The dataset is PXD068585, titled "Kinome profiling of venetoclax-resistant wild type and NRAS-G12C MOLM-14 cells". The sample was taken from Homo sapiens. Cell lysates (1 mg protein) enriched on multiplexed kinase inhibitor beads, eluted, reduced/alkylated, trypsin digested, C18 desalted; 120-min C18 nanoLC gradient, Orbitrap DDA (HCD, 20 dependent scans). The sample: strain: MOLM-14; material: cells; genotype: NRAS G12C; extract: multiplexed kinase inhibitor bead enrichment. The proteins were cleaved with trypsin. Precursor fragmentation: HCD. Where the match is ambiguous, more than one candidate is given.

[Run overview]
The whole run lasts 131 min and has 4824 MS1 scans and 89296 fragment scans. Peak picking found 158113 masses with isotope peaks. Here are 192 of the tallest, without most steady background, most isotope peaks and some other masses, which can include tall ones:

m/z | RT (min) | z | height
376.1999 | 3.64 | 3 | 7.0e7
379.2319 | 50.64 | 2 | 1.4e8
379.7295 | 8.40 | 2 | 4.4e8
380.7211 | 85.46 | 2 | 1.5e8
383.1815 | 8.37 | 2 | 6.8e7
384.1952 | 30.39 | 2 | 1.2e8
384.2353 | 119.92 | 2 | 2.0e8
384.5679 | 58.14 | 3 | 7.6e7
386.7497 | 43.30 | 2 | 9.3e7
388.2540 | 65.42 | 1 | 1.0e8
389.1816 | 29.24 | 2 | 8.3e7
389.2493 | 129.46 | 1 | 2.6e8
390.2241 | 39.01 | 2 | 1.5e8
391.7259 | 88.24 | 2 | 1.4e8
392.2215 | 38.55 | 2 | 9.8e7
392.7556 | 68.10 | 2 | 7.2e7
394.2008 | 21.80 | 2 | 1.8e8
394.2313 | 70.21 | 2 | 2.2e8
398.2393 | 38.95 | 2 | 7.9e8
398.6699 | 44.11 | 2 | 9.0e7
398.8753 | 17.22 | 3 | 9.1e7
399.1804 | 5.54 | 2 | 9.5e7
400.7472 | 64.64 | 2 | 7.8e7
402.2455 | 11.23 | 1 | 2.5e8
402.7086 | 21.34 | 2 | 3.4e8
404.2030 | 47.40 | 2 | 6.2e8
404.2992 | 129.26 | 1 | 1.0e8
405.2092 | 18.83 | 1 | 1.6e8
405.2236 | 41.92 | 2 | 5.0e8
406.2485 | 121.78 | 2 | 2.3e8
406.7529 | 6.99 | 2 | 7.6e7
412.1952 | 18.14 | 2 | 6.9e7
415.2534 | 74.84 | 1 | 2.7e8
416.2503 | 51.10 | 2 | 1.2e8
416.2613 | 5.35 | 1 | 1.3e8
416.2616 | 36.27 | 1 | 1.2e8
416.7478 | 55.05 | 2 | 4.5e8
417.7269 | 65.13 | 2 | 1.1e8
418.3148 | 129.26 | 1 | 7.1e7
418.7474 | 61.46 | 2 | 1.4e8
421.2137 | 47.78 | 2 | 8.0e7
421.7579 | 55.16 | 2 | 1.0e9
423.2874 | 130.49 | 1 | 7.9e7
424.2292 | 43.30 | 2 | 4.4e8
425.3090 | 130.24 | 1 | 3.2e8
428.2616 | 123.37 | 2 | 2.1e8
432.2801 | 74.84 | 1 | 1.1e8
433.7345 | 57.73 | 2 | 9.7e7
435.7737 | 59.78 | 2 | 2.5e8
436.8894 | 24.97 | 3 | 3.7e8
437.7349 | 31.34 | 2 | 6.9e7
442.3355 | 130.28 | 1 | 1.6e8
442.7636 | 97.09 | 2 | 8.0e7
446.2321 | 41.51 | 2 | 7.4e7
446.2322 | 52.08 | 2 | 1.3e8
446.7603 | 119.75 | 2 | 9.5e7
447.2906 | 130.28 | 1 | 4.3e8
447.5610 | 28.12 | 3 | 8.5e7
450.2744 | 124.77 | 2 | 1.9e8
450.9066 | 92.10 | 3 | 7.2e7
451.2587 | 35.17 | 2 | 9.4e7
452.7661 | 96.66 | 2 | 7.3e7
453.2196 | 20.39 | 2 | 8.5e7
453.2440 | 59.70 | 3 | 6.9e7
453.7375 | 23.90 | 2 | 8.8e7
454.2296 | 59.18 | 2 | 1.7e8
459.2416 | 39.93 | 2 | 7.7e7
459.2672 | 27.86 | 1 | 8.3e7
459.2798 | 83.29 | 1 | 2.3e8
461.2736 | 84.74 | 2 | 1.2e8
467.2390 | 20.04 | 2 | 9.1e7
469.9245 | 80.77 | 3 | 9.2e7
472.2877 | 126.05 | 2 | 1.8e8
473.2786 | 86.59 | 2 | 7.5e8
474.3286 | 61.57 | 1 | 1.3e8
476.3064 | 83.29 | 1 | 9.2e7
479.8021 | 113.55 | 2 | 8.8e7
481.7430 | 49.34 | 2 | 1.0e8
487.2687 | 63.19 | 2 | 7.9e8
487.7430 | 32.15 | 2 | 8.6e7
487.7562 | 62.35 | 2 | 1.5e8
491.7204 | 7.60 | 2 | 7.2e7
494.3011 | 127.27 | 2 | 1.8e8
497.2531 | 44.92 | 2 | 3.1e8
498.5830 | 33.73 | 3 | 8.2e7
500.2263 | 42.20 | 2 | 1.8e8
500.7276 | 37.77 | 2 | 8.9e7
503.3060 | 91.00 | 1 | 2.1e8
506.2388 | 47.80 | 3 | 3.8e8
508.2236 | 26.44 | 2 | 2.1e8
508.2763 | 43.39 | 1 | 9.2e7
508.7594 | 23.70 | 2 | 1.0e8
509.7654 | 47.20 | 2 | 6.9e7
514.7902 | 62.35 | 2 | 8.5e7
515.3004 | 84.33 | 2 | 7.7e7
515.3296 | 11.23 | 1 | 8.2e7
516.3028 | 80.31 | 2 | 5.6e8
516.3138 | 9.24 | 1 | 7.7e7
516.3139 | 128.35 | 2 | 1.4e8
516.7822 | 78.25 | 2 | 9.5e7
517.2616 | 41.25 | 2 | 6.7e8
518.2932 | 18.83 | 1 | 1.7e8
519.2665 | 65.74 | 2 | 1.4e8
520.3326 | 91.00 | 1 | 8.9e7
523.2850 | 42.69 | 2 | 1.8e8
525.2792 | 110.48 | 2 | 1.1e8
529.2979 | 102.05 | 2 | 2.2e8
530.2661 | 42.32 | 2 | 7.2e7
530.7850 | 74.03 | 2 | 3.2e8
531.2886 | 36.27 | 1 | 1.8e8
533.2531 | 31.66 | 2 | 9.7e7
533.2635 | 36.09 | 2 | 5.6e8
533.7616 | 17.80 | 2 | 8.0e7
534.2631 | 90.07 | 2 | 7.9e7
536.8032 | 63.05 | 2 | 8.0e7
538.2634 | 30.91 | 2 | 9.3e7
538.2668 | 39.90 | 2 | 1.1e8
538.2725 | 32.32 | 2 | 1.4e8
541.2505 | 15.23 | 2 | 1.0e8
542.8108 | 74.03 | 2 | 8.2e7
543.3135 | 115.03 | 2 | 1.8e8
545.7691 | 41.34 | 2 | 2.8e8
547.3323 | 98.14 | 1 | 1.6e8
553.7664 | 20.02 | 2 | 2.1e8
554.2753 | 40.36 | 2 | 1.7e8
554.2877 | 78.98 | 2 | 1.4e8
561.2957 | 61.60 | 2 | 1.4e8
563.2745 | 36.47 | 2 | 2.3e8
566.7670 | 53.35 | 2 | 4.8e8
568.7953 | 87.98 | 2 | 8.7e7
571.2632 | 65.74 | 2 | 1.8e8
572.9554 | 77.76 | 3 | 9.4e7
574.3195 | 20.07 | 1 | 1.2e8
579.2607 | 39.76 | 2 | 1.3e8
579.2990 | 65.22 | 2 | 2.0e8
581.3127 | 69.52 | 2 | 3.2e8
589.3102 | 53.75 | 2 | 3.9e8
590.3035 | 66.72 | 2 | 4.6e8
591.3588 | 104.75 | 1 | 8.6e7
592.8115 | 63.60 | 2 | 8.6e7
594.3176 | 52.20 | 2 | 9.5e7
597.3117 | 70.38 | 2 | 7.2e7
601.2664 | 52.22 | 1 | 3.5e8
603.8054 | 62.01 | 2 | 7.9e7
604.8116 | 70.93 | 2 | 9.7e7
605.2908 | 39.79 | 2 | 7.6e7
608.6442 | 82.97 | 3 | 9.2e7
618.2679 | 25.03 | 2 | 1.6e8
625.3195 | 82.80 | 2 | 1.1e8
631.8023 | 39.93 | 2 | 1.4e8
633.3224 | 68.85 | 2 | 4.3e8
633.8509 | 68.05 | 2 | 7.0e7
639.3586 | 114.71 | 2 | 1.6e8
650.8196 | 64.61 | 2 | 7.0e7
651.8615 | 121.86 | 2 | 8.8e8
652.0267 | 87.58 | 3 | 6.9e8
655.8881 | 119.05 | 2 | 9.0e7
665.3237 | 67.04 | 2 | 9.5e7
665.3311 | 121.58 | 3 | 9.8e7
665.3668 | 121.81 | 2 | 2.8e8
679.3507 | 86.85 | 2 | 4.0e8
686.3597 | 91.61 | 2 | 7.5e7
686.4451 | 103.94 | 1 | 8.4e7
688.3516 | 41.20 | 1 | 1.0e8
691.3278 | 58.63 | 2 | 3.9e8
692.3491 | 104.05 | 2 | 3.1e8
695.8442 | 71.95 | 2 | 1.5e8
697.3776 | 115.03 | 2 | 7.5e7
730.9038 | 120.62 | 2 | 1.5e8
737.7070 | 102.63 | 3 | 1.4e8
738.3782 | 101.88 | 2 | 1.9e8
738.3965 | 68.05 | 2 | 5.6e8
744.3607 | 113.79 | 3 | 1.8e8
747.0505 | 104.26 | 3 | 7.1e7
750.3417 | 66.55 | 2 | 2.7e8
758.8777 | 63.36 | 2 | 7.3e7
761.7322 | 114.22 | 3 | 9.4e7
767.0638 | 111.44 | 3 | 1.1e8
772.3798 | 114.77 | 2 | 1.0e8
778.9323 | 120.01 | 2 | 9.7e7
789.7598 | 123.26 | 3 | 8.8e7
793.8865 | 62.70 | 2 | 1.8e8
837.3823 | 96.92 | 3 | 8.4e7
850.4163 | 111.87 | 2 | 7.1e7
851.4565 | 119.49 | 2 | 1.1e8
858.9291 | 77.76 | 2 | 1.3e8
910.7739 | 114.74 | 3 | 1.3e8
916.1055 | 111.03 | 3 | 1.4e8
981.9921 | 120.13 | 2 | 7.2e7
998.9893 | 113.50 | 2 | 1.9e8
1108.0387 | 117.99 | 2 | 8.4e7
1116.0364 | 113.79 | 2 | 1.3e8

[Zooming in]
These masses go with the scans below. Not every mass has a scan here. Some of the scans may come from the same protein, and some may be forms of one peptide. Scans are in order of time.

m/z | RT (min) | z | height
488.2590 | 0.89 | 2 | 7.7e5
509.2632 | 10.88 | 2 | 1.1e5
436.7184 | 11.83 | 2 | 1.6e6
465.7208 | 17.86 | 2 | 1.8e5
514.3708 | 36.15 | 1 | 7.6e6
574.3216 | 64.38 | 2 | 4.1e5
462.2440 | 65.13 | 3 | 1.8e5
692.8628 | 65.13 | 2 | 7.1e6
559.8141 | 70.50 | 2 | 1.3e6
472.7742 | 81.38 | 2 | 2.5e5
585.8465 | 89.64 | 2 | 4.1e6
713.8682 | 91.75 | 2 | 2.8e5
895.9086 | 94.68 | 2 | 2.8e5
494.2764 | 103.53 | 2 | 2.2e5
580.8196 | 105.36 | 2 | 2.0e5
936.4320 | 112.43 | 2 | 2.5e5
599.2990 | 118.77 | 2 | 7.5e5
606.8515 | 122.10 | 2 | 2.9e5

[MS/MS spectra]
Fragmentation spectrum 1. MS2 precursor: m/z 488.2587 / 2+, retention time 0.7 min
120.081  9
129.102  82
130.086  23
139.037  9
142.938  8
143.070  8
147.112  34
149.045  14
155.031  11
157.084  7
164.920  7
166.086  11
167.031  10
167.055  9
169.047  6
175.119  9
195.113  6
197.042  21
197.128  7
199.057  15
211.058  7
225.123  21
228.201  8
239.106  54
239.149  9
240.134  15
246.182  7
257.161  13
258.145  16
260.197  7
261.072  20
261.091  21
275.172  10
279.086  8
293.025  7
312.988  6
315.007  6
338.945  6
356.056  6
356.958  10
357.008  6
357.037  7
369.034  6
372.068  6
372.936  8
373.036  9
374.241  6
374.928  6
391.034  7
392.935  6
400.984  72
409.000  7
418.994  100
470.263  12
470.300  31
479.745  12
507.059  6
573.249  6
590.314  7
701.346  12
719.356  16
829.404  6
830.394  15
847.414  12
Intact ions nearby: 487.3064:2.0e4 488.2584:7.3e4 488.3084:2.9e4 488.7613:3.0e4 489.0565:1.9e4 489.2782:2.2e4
Marked peaks: 147.112 y1 +K | 275.172 y2 +Q | 374.241 y3 +V | 590.314 y5 +ES | 719.356 y6 +E | 847.414 y7 +Q | 257.161 b2 +KQ | 701.346 b6 | 829.404 b7 +Q | 129.102 y1-H2O | 130.086 y1-NH3 | 258.145 y2-NH3 | 830.394 y7-NH3 | 239.149 b2-H2O | 240.134 b2-NH3 | 479.745 precursor-NH3 2+
Plausible peptides:
1. KQEESVQK: high

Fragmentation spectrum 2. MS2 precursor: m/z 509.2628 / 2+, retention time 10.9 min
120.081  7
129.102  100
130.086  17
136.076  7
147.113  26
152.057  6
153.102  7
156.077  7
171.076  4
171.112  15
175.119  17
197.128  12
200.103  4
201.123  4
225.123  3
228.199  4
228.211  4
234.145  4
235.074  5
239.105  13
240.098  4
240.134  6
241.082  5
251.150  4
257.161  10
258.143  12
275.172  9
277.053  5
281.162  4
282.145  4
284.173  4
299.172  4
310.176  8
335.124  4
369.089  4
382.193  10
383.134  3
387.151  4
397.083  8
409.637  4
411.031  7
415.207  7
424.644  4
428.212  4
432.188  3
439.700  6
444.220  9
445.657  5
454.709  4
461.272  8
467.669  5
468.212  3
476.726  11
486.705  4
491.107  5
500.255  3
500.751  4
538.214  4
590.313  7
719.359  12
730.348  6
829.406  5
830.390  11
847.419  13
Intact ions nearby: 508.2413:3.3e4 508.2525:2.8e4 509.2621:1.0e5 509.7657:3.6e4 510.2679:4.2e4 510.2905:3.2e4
Relative to scan 1, this peptide measures about 42.01 Da heavier. The peaks in common include that scan's y1, y2, y5, y6 and y7. Moved by the same mass: scan 1's b2 to 299.172.
Marked peaks: 147.113 y1 +K | 275.172 y2 +Q | 461.272 y4 +SV | 590.313 y5 +E | 719.359 y6 +E | 847.419 y7 +Q | 171.112 b1 +(ac)-K | 299.172 b2 +Q | 428.212 b3 +E | 129.102 y1-H2O | 130.086 y1-NH3 | 257.161 y2-H2O | 258.143 y2-NH3 | 829.406 y7-H2O | 830.390 y7-NH3 | 415.207 y7-H2O 2+ | 281.162 b2-H2O | 282.145 b2-NH3 | 500.255 precursor-H2O 2+ | 500.751 precursor-NH3 2+ | 387.151 internal-QEE
Plausible peptides:
1. (ac)-KQEESVQK: fairly high

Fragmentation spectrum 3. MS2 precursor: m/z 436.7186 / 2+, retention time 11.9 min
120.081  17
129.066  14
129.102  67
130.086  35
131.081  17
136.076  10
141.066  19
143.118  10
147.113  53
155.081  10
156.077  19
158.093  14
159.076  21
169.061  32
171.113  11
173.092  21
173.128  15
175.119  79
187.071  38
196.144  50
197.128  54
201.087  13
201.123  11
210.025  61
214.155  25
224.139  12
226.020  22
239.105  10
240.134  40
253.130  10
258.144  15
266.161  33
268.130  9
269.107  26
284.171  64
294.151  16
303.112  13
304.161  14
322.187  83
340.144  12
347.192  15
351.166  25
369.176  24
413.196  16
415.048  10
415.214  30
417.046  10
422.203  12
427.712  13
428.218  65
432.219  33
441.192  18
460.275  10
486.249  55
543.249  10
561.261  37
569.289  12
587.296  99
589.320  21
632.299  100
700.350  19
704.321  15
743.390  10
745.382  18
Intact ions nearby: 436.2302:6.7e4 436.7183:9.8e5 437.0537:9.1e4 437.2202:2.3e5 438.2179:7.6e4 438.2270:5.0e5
Marked peaks: 147.113 y1 +K | 284.171 y2 +H | 415.214 y3 +M | 486.249 y4 +A | 587.296 y5 +T | 294.151 y5 2+ | 743.390 y7 +GV | 187.071 b2 +EG | 129.102 y1-H2O | 130.086 y1-NH3 | 266.161 y2-H2O | 569.289 y5-H2O | 169.061 b2-H2O | 268.130 b3-H2O | 369.176 b4-H2O | 159.076 a2 | 258.144 a3 | 427.712 precursor-H2O 2+ | 340.144 internal-AMH | 441.192 internal-TAMH
Plausible peptides:
1. EGVTAMHK: high

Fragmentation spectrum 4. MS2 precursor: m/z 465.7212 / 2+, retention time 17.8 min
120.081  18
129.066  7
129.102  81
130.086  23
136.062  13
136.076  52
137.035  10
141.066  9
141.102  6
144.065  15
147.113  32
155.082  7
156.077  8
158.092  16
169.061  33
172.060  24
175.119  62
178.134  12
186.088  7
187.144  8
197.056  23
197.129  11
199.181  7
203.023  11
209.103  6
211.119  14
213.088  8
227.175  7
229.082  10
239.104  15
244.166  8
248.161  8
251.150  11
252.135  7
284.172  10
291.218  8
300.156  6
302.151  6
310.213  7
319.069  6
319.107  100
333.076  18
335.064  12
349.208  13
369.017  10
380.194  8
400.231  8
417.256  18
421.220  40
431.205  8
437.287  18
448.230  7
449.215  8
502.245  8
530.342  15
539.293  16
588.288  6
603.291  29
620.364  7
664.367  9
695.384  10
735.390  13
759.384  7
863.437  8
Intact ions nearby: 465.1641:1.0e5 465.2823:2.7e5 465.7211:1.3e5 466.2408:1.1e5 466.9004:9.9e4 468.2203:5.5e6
Marked peaks: 147.113 y1 +K | 284.172 y2 +H | 431.205 y3 +M(ox) | 502.245 y4 +A | 603.291 y5 +T | 302.151 y5 2+ | 759.384 y7 +GV | 380.194 y7 2+ | 172.060 b1 +(ac)-E | 229.082 b2 +G | 129.102 y1-H2O | 130.086 y1-NH3 | 539.293 y5-CH4SO | 695.384 y7-CH4SO | 144.065 a1 | 300.156 a3
Plausible peptides:
1. (ac)-EGVTAM(ox)HK: fairly high

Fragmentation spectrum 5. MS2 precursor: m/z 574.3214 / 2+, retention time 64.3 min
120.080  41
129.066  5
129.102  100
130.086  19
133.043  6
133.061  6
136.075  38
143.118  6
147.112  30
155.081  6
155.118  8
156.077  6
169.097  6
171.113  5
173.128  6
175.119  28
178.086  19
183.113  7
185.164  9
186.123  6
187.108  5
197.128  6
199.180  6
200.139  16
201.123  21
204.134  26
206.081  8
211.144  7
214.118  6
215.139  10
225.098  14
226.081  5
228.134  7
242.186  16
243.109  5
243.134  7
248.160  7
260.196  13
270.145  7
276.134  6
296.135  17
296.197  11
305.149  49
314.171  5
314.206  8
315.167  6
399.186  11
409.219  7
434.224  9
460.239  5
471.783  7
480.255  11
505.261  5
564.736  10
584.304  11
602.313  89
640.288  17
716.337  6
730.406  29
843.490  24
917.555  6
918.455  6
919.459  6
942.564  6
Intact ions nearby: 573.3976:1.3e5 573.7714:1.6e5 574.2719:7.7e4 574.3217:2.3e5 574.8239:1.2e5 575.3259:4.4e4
Marked peaks: 147.112 y1 +K | 204.134 y2 +G | 434.224 y4 +TE | 505.261 y5 +A | 602.313 y6 +P | 730.406 y7 +K | 843.490 y8 +L | 942.564 y9 +V | 471.783 y9 2+ | 206.081 b1 +(ac)-Y | 305.149 b2 +V | 129.102 y1-H2O | 130.086 y1-NH3 | 186.123 y2-H2O | 187.108 y2-NH3 | 315.167 y3-H2O | 584.304 y6-H2O | 178.086 a1 | 169.097 internal-PA | 242.186 internal-LK | 270.145 internal-PAT | 399.186 internal-PATE | 136.075 immonium Y
Plausible peptides:
1. (ac)-YVLKPATEGK: fairly high

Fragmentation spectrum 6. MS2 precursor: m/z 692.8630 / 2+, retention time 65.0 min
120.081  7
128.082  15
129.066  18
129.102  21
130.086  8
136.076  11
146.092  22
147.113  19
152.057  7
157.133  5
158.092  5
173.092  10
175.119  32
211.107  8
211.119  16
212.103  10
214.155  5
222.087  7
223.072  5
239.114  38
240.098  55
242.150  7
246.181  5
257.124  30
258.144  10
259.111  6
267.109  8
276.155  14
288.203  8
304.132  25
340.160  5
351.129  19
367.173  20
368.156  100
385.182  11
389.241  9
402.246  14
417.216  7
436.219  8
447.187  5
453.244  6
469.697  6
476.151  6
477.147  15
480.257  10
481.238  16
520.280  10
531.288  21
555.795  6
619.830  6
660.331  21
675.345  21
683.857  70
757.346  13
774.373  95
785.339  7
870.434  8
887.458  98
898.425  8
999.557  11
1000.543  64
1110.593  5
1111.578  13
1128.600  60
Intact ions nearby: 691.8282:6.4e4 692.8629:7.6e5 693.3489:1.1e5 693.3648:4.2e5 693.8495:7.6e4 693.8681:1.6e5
Marked peaks: 175.119 y1 +R | 288.203 y2 +L | 402.246 y3 +N | 531.288 y4 +E | 660.331 y5 +E | 774.373 y6 +N | 887.458 y7 +L | 1000.543 y8 +L | 1128.600 y9 +Q | 257.124 b2 +QQ | 385.182 b3 +Q | 158.092 y1-NH3 | 757.346 y6-NH3 | 870.434 y7-NH3 | 1110.593 y9-H2O | 1111.578 y9-NH3 | 555.795 y9-H2O 2+ | 619.830 y10-H2O 2+ | 239.114 b2-H2O | 240.098 b2-NH3 | 367.173 b3-H2O | 368.156 b3-NH3 | 480.257 b4-H2O | 481.238 b4-NH3 | 683.857 precursor-H2O 2+ | 214.155 internal-QL-CO | 242.150 internal-QL
Plausible peptides:
1. QQQLLNEENLR: high

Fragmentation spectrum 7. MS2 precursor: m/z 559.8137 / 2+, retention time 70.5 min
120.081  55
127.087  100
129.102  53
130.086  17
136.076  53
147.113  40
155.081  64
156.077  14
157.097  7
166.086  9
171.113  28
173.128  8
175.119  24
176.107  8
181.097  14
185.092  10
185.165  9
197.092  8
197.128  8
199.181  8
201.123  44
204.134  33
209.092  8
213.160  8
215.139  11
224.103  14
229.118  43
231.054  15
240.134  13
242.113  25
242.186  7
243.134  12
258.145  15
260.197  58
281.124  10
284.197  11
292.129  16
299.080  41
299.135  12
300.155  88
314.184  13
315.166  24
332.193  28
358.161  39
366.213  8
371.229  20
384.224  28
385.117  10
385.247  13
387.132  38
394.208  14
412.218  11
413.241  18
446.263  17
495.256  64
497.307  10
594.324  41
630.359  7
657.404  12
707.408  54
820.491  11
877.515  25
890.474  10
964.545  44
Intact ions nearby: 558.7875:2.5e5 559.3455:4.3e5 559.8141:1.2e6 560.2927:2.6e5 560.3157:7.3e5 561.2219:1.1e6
Marked peaks: 147.113 y1 +K | 204.134 y2 +G | 332.193 y3 +Q | 495.256 y4 +Y | 594.324 y5 +V | 707.408 y6 +L | 820.491 y7 +L | 877.515 y8 +G | 964.545 y9 +S | 155.081 b2 +GP | 242.113 b3 +S | 299.135 b4 +G | 412.218 b5 +L | 129.102 y1-H2O | 130.086 y1-NH3 | 314.184 y3-H2O | 315.166 y3-NH3 | 224.103 b3-H2O | 281.124 b4-H2O | 394.208 b5-H2O | 127.087 a2 | 384.224 a5 | 157.097 internal-PS-CO | 171.113 internal-GL | 185.092 internal-PS | 185.165 internal-LV-CO | 213.160 internal-LV | 240.134 internal-SGL-H2O | 258.145 internal-SGL | 284.197 internal-GLL | 292.129 internal-YQ | 371.229 internal-SGLL | 136.076 immonium Y
Plausible peptides:
1. GPSGLLVYQGK: high

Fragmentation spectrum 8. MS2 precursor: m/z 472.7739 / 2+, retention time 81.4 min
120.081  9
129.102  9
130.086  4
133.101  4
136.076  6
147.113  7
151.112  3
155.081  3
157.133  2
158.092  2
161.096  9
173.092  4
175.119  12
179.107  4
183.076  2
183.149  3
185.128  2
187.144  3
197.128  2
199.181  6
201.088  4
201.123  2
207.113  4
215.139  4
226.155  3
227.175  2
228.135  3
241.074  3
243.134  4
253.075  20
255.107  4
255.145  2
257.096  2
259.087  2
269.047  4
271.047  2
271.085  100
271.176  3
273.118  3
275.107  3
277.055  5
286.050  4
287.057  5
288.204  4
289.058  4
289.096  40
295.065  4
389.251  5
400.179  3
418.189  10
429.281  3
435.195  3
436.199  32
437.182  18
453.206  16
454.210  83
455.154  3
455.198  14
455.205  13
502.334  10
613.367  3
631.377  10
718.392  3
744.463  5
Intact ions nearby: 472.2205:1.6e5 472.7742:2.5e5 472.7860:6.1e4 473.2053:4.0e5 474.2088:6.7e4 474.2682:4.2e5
Marked peaks: 175.119 y1 +R | 288.204 y2 +L | 389.251 y3 +T | 502.334 y4 +L | 631.377 y5 +E | 744.463 y6 +L | 201.088 b2 +EA | 158.092 y1-NH3 | 271.176 y2-NH3 | 613.367 y5-H2O | 183.076 b2-H2O | 173.092 a2
Plausible peptides:
1. EALELTLR: fairly high

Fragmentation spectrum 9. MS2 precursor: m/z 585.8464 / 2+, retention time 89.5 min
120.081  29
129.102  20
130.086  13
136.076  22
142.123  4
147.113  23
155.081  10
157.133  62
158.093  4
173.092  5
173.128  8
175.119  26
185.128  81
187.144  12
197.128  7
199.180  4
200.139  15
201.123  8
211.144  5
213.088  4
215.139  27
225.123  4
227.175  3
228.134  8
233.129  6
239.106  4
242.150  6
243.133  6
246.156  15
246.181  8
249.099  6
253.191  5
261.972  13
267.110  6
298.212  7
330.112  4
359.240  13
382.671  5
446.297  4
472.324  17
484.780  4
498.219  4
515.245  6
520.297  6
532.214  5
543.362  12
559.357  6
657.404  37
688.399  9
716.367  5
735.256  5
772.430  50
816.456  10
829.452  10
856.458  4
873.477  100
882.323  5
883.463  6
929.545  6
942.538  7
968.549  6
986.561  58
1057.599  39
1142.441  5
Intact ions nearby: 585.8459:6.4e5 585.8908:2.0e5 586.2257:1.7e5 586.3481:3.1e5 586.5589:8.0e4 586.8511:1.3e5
Marked peaks: 175.119 y1 +R | 246.156 y2 +A | 359.240 y3 +I | 472.324 y4 +L | 543.362 y5 +A | 657.404 y6 +N | 772.430 y7 +D | 873.477 y8 +T | 986.561 y9 +L | 1057.599 y10 +A | 185.128 b2 +IA | 298.212 b3 +L | 158.093 y1-NH3 | 856.458 y8-NH3 | 968.549 y9-H2O | 484.780 y9-H2O 2+ | 520.297 y10-H2O 2+ | 157.133 a2 | 187.144 internal-LT-CO | 197.128 internal-LT-H2O | 199.180 internal-LI-CO | 215.139 internal-LT | 227.175 internal-LI
Plausible peptides:
1. IALTDNALIAR: high

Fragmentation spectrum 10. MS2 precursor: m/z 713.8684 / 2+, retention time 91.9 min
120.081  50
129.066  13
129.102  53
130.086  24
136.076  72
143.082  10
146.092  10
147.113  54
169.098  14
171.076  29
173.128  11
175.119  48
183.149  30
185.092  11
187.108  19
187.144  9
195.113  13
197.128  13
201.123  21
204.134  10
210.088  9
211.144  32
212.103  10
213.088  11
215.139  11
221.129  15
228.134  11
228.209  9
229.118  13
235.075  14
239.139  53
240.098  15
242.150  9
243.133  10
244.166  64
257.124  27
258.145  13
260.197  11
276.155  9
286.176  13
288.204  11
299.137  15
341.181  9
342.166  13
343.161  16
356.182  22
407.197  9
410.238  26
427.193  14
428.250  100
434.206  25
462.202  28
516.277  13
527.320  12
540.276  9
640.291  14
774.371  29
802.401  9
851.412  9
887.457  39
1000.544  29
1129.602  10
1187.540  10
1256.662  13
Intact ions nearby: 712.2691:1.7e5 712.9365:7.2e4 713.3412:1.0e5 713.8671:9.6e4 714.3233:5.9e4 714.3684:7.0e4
Compared with scan 6, this peptide measures about 42.01 Da heavier. Recurring here: scan 6's y1, y2, y6, y7 and y8. Shifted by that mass: scan 6's b2 to 299.137, b3 to 427.193.
Marked peaks: 175.119 y1 +R | 288.204 y2 +L | 774.371 y6 | 887.457 y7 +L | 1000.544 y8 +L | 1256.662 y10 +QQ | 171.076 b1 +(ac)-Q | 299.137 b2 +Q | 427.193 b3 +Q | 540.276 b4 +L | 143.082 a1
Plausible peptides:
1. (ac)-QQQLLNEENLR: fairly high

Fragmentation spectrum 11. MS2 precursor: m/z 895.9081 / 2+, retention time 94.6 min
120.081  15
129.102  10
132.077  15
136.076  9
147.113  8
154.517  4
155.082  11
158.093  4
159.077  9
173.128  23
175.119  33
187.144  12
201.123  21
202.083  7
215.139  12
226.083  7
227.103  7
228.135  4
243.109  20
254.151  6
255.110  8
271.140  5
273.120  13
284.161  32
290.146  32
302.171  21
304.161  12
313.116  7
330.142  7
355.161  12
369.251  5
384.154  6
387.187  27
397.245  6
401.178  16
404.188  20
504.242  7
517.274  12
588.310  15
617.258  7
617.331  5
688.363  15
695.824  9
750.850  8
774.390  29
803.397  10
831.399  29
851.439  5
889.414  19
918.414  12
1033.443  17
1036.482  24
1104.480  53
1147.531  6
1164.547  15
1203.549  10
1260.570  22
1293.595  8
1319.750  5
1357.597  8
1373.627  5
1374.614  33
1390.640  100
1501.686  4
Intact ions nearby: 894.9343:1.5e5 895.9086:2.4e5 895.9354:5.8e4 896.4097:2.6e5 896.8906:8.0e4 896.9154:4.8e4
Marked peaks: 175.119 y1 +R | 290.146 y2 +D | 404.188 y3 +N | 517.274 y4 +I | 588.310 y5 +A | 774.390 y6 +W | 889.414 y7 +D | 1036.482 y8 +F | 1164.547 y9 +Q | 1293.595 y10 +E | 1390.640 y11 +P | 695.824 y11 2+ | 159.077 b2 +AS | 273.120 b3 +N | 401.178 b4 +Q | 158.093 y1-NH3 | 750.850 y12-H2O 2+ | 255.110 b3-H2O | 384.154 b4-NH3 | 202.083 internal-SN | 227.103 internal-PE | 228.135 internal-IN | 243.109 internal-NQ | 330.142 internal-SNQ | 355.161 internal-QPE | 617.258 internal-PEQFD | 120.081 immonium F
Plausible peptides:
1. ASNQPEQFDWAINDR: high

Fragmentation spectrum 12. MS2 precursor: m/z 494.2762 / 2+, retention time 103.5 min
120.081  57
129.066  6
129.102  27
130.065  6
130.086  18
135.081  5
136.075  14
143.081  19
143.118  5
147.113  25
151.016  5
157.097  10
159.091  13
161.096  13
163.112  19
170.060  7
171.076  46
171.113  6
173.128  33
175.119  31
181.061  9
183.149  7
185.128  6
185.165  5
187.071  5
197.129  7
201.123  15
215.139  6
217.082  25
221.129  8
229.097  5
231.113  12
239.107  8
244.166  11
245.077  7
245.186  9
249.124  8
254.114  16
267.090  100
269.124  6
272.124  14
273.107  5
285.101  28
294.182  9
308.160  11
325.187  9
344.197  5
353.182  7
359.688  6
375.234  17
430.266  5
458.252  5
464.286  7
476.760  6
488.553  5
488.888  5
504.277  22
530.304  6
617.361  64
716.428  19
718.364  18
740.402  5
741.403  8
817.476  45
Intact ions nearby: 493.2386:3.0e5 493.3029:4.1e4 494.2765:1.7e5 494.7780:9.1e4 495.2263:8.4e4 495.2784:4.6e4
Marked peaks: 175.119 y1 +R | 375.234 y3 +SI | 504.277 y4 +E | 617.361 y5 +L | 716.428 y6 +V | 817.476 y7 +T | 171.076 b1 +(ac)-Q | 272.124 b2 +T | 254.114 b2-H2O | 353.182 b3-H2O | 143.081 a1
Plausible peptides:
1. (ac)-QTVLESIR: fairly high

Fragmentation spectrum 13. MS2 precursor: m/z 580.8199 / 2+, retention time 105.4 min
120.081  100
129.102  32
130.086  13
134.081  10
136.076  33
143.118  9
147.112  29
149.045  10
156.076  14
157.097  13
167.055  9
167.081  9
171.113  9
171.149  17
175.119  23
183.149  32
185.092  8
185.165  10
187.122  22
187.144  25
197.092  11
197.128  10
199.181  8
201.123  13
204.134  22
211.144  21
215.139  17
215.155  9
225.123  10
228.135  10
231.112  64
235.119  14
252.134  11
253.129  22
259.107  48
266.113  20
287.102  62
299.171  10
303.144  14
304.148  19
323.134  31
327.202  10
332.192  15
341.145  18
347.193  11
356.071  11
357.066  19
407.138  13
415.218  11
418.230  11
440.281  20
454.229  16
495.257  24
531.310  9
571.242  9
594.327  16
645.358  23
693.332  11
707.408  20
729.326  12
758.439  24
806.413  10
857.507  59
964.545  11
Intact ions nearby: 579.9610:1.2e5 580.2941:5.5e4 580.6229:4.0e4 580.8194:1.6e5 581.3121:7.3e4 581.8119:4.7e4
Compared with scan 7, this peptide measures about 42.01 Da heavier. The peaks in common include scan 7's y1, y2, y3, y4, y5, y6 and y9. Moved by the same mass: scan 7's b2 to 197.092, b4 to 341.145, b5 to 454.229.
Marked peaks: 147.112 y1 +K | 204.134 y2 +G | 332.192 y3 +Q | 495.257 y4 +Y | 594.327 y5 +V | 707.408 y6 +L | 964.545 y9 +SGL | 197.092 b2 +(ac)-GP | 341.145 b4 +SG | 454.229 b5 +L | 129.102 y1-H2O | 130.086 y1-NH3 | 266.113 b3-H2O | 323.134 b4-H2O | 136.076 immonium Y
Plausible peptides:
1. (ac)-GPSGLLVYQGK: fairly high

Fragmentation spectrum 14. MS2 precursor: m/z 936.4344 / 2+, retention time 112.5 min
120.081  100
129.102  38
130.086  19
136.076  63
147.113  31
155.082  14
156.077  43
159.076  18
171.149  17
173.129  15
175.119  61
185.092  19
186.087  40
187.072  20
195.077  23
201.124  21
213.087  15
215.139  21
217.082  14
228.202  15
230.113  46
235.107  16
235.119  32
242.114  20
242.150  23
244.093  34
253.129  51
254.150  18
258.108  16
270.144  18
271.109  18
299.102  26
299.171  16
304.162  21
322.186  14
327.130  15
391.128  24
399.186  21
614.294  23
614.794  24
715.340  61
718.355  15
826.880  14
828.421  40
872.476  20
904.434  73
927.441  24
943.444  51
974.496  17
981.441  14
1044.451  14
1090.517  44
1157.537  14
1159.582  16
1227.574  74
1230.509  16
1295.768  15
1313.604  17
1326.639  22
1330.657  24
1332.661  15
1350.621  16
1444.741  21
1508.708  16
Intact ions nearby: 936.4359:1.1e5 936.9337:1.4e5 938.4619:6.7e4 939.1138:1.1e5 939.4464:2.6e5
Marked peaks: 175.119 y1 +R | 304.162 y2 +E | 715.340 y6 | 828.421 y7 +L | 943.444 y8 +D | 1090.517 y9 +F | 1227.574 y10 +H | 614.294 y10 2+ | 1326.639 y11 +V | 270.144 b2 +(ac)-IN | 399.186 b3 +E | 1044.451 b8 | 1157.537 b9 +L | 718.355 b6-CH4SO | 242.150 a2 | 904.434 precursor-CH4SO 2+ | 927.441 precursor-H2O 2+ | 391.128 internal-NEM(ox) | 120.081 immonium F | 614.794 y10 2+ iso1
Plausible peptides:
1. (ac)-INEM(ox)VHFDLPGQEER: medium

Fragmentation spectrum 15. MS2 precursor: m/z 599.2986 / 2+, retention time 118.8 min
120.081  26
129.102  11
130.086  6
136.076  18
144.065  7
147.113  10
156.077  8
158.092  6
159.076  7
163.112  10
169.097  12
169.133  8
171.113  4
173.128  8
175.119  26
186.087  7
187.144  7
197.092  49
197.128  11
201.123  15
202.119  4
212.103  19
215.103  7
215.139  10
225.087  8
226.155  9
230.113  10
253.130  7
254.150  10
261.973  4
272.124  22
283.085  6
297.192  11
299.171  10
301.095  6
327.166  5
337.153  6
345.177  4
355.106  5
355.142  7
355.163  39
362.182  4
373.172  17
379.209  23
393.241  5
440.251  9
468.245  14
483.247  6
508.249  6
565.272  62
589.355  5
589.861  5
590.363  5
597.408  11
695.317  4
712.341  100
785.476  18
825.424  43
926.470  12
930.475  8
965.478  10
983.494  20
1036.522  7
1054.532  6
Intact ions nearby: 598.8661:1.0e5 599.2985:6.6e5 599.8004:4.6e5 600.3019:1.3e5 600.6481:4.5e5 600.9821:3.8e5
Marked peaks: 175.119 y1 +R | 379.209 y3 +GF | 508.249 y4 +E | 565.272 y5 +G | 712.341 y6 +F | 825.424 y7 +L | 926.470 y8 +T | 983.494 y9 +G | 1054.532 y10 +A | 144.065 b1 +(ac)-T | 215.103 b2 +A | 272.124 b3 +G | 373.172 b4 +T | 158.092 y1-NH3 | 362.182 y3-NH3 | 695.317 y6-NH3 | 965.478 y9-H2O | 483.247 y9-H2O 2+ | 1036.522 y10-H2O | 197.092 b2-H2O | 355.163 b4-H2O | 468.245 b5-H2O | 345.177 a4 | 159.076 internal-GT | 187.144 internal-TL-CO | 197.128 internal-TL-H2O | 212.103 internal-AGT-H2O | 215.139 internal-TL | 230.113 internal-AGT | 120.081 immonium F
Plausible peptides:
1. (ac)-TAGTLFGEGFR: fairly high

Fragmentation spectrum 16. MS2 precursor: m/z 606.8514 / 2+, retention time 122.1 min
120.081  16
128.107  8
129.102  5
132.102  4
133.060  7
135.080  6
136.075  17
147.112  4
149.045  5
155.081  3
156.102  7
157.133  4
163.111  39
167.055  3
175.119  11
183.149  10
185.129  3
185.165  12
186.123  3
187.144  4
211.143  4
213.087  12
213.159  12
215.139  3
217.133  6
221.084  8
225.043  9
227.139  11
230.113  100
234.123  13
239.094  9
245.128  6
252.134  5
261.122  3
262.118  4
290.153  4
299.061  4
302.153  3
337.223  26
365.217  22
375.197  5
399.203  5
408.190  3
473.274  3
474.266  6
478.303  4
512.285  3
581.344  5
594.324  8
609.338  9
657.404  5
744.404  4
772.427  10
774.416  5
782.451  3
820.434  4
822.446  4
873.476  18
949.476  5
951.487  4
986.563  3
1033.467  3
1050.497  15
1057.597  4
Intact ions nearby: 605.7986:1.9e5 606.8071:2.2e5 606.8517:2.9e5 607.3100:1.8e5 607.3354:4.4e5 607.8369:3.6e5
Marked peaks: 175.119 y1 +R | 657.404 y6 | 772.427 y7 +D | 873.476 y8 +T | 986.563 y9 +L | 1057.597 y10 +A | 156.102 b1 +(ac)-I | 227.139 b2 +A | 128.107 a1
Plausible peptides:
1. (ac)-IALTDNALIAR: low

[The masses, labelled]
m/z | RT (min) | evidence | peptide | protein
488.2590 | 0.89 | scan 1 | KQEESVQK | ATAD3A (or a close relative)
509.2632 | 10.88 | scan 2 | (ac)-KQEESVQK | ATAD3A (or a close relative)
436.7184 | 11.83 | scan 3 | EGVTAMHK | ATAD3A (or a close relative)
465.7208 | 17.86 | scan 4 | (ac)-EGVTAM(ox)HK | ATAD3A (or a close relative)
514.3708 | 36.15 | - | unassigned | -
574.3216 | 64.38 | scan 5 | (ac)-YVLKPATEGK | ATAD3A (or a close relative)
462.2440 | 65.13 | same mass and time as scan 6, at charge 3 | QQQLLNEENLR | ATAD3A (or a close relative)
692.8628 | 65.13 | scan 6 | QQQLLNEENLR | ATAD3A (or a close relative)
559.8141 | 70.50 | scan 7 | GPSGLLVYQGK | CYB5R3
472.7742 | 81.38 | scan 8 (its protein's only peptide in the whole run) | EALELTLR | RAB44 (rests on one peptide)
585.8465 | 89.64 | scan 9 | IALTDNALIAR | RPL7
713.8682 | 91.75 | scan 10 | (ac)-QQQLLNEENLR | ATAD3A (or a close relative)
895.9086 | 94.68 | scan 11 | ASNQPEQFDWAINDR | ATAD3A
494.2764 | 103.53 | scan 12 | (ac)-QTVLESIR | ATAD3A (or a close relative)
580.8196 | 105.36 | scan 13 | (ac)-GPSGLLVYQGK | CYB5R3
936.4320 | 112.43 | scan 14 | (ac)-INEM(ox)VHFDLPGQEER (uncertain) | ATAD3A, if the peptide is right
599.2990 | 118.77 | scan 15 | (ac)-TAGTLFGEGFR | ATAD3A (or a close relative)
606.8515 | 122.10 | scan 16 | (ac)-IALTDNALIAR (only a guess) | RPL7, if the peptide is right

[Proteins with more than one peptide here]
- Scans 1, 2, 3, 4, 5, 6, 10, 11, 12 and 15: 7 peptides of ATPase family AAA domain-containing protein 3A (ATAD3A, Q9NVI7). These scans cover residues 147-165, 220-238, 387-394, 452-466 and 492-501 of its 586 residues. 6 of the peptides could also come from a close relative. Scan 14 may belong here too.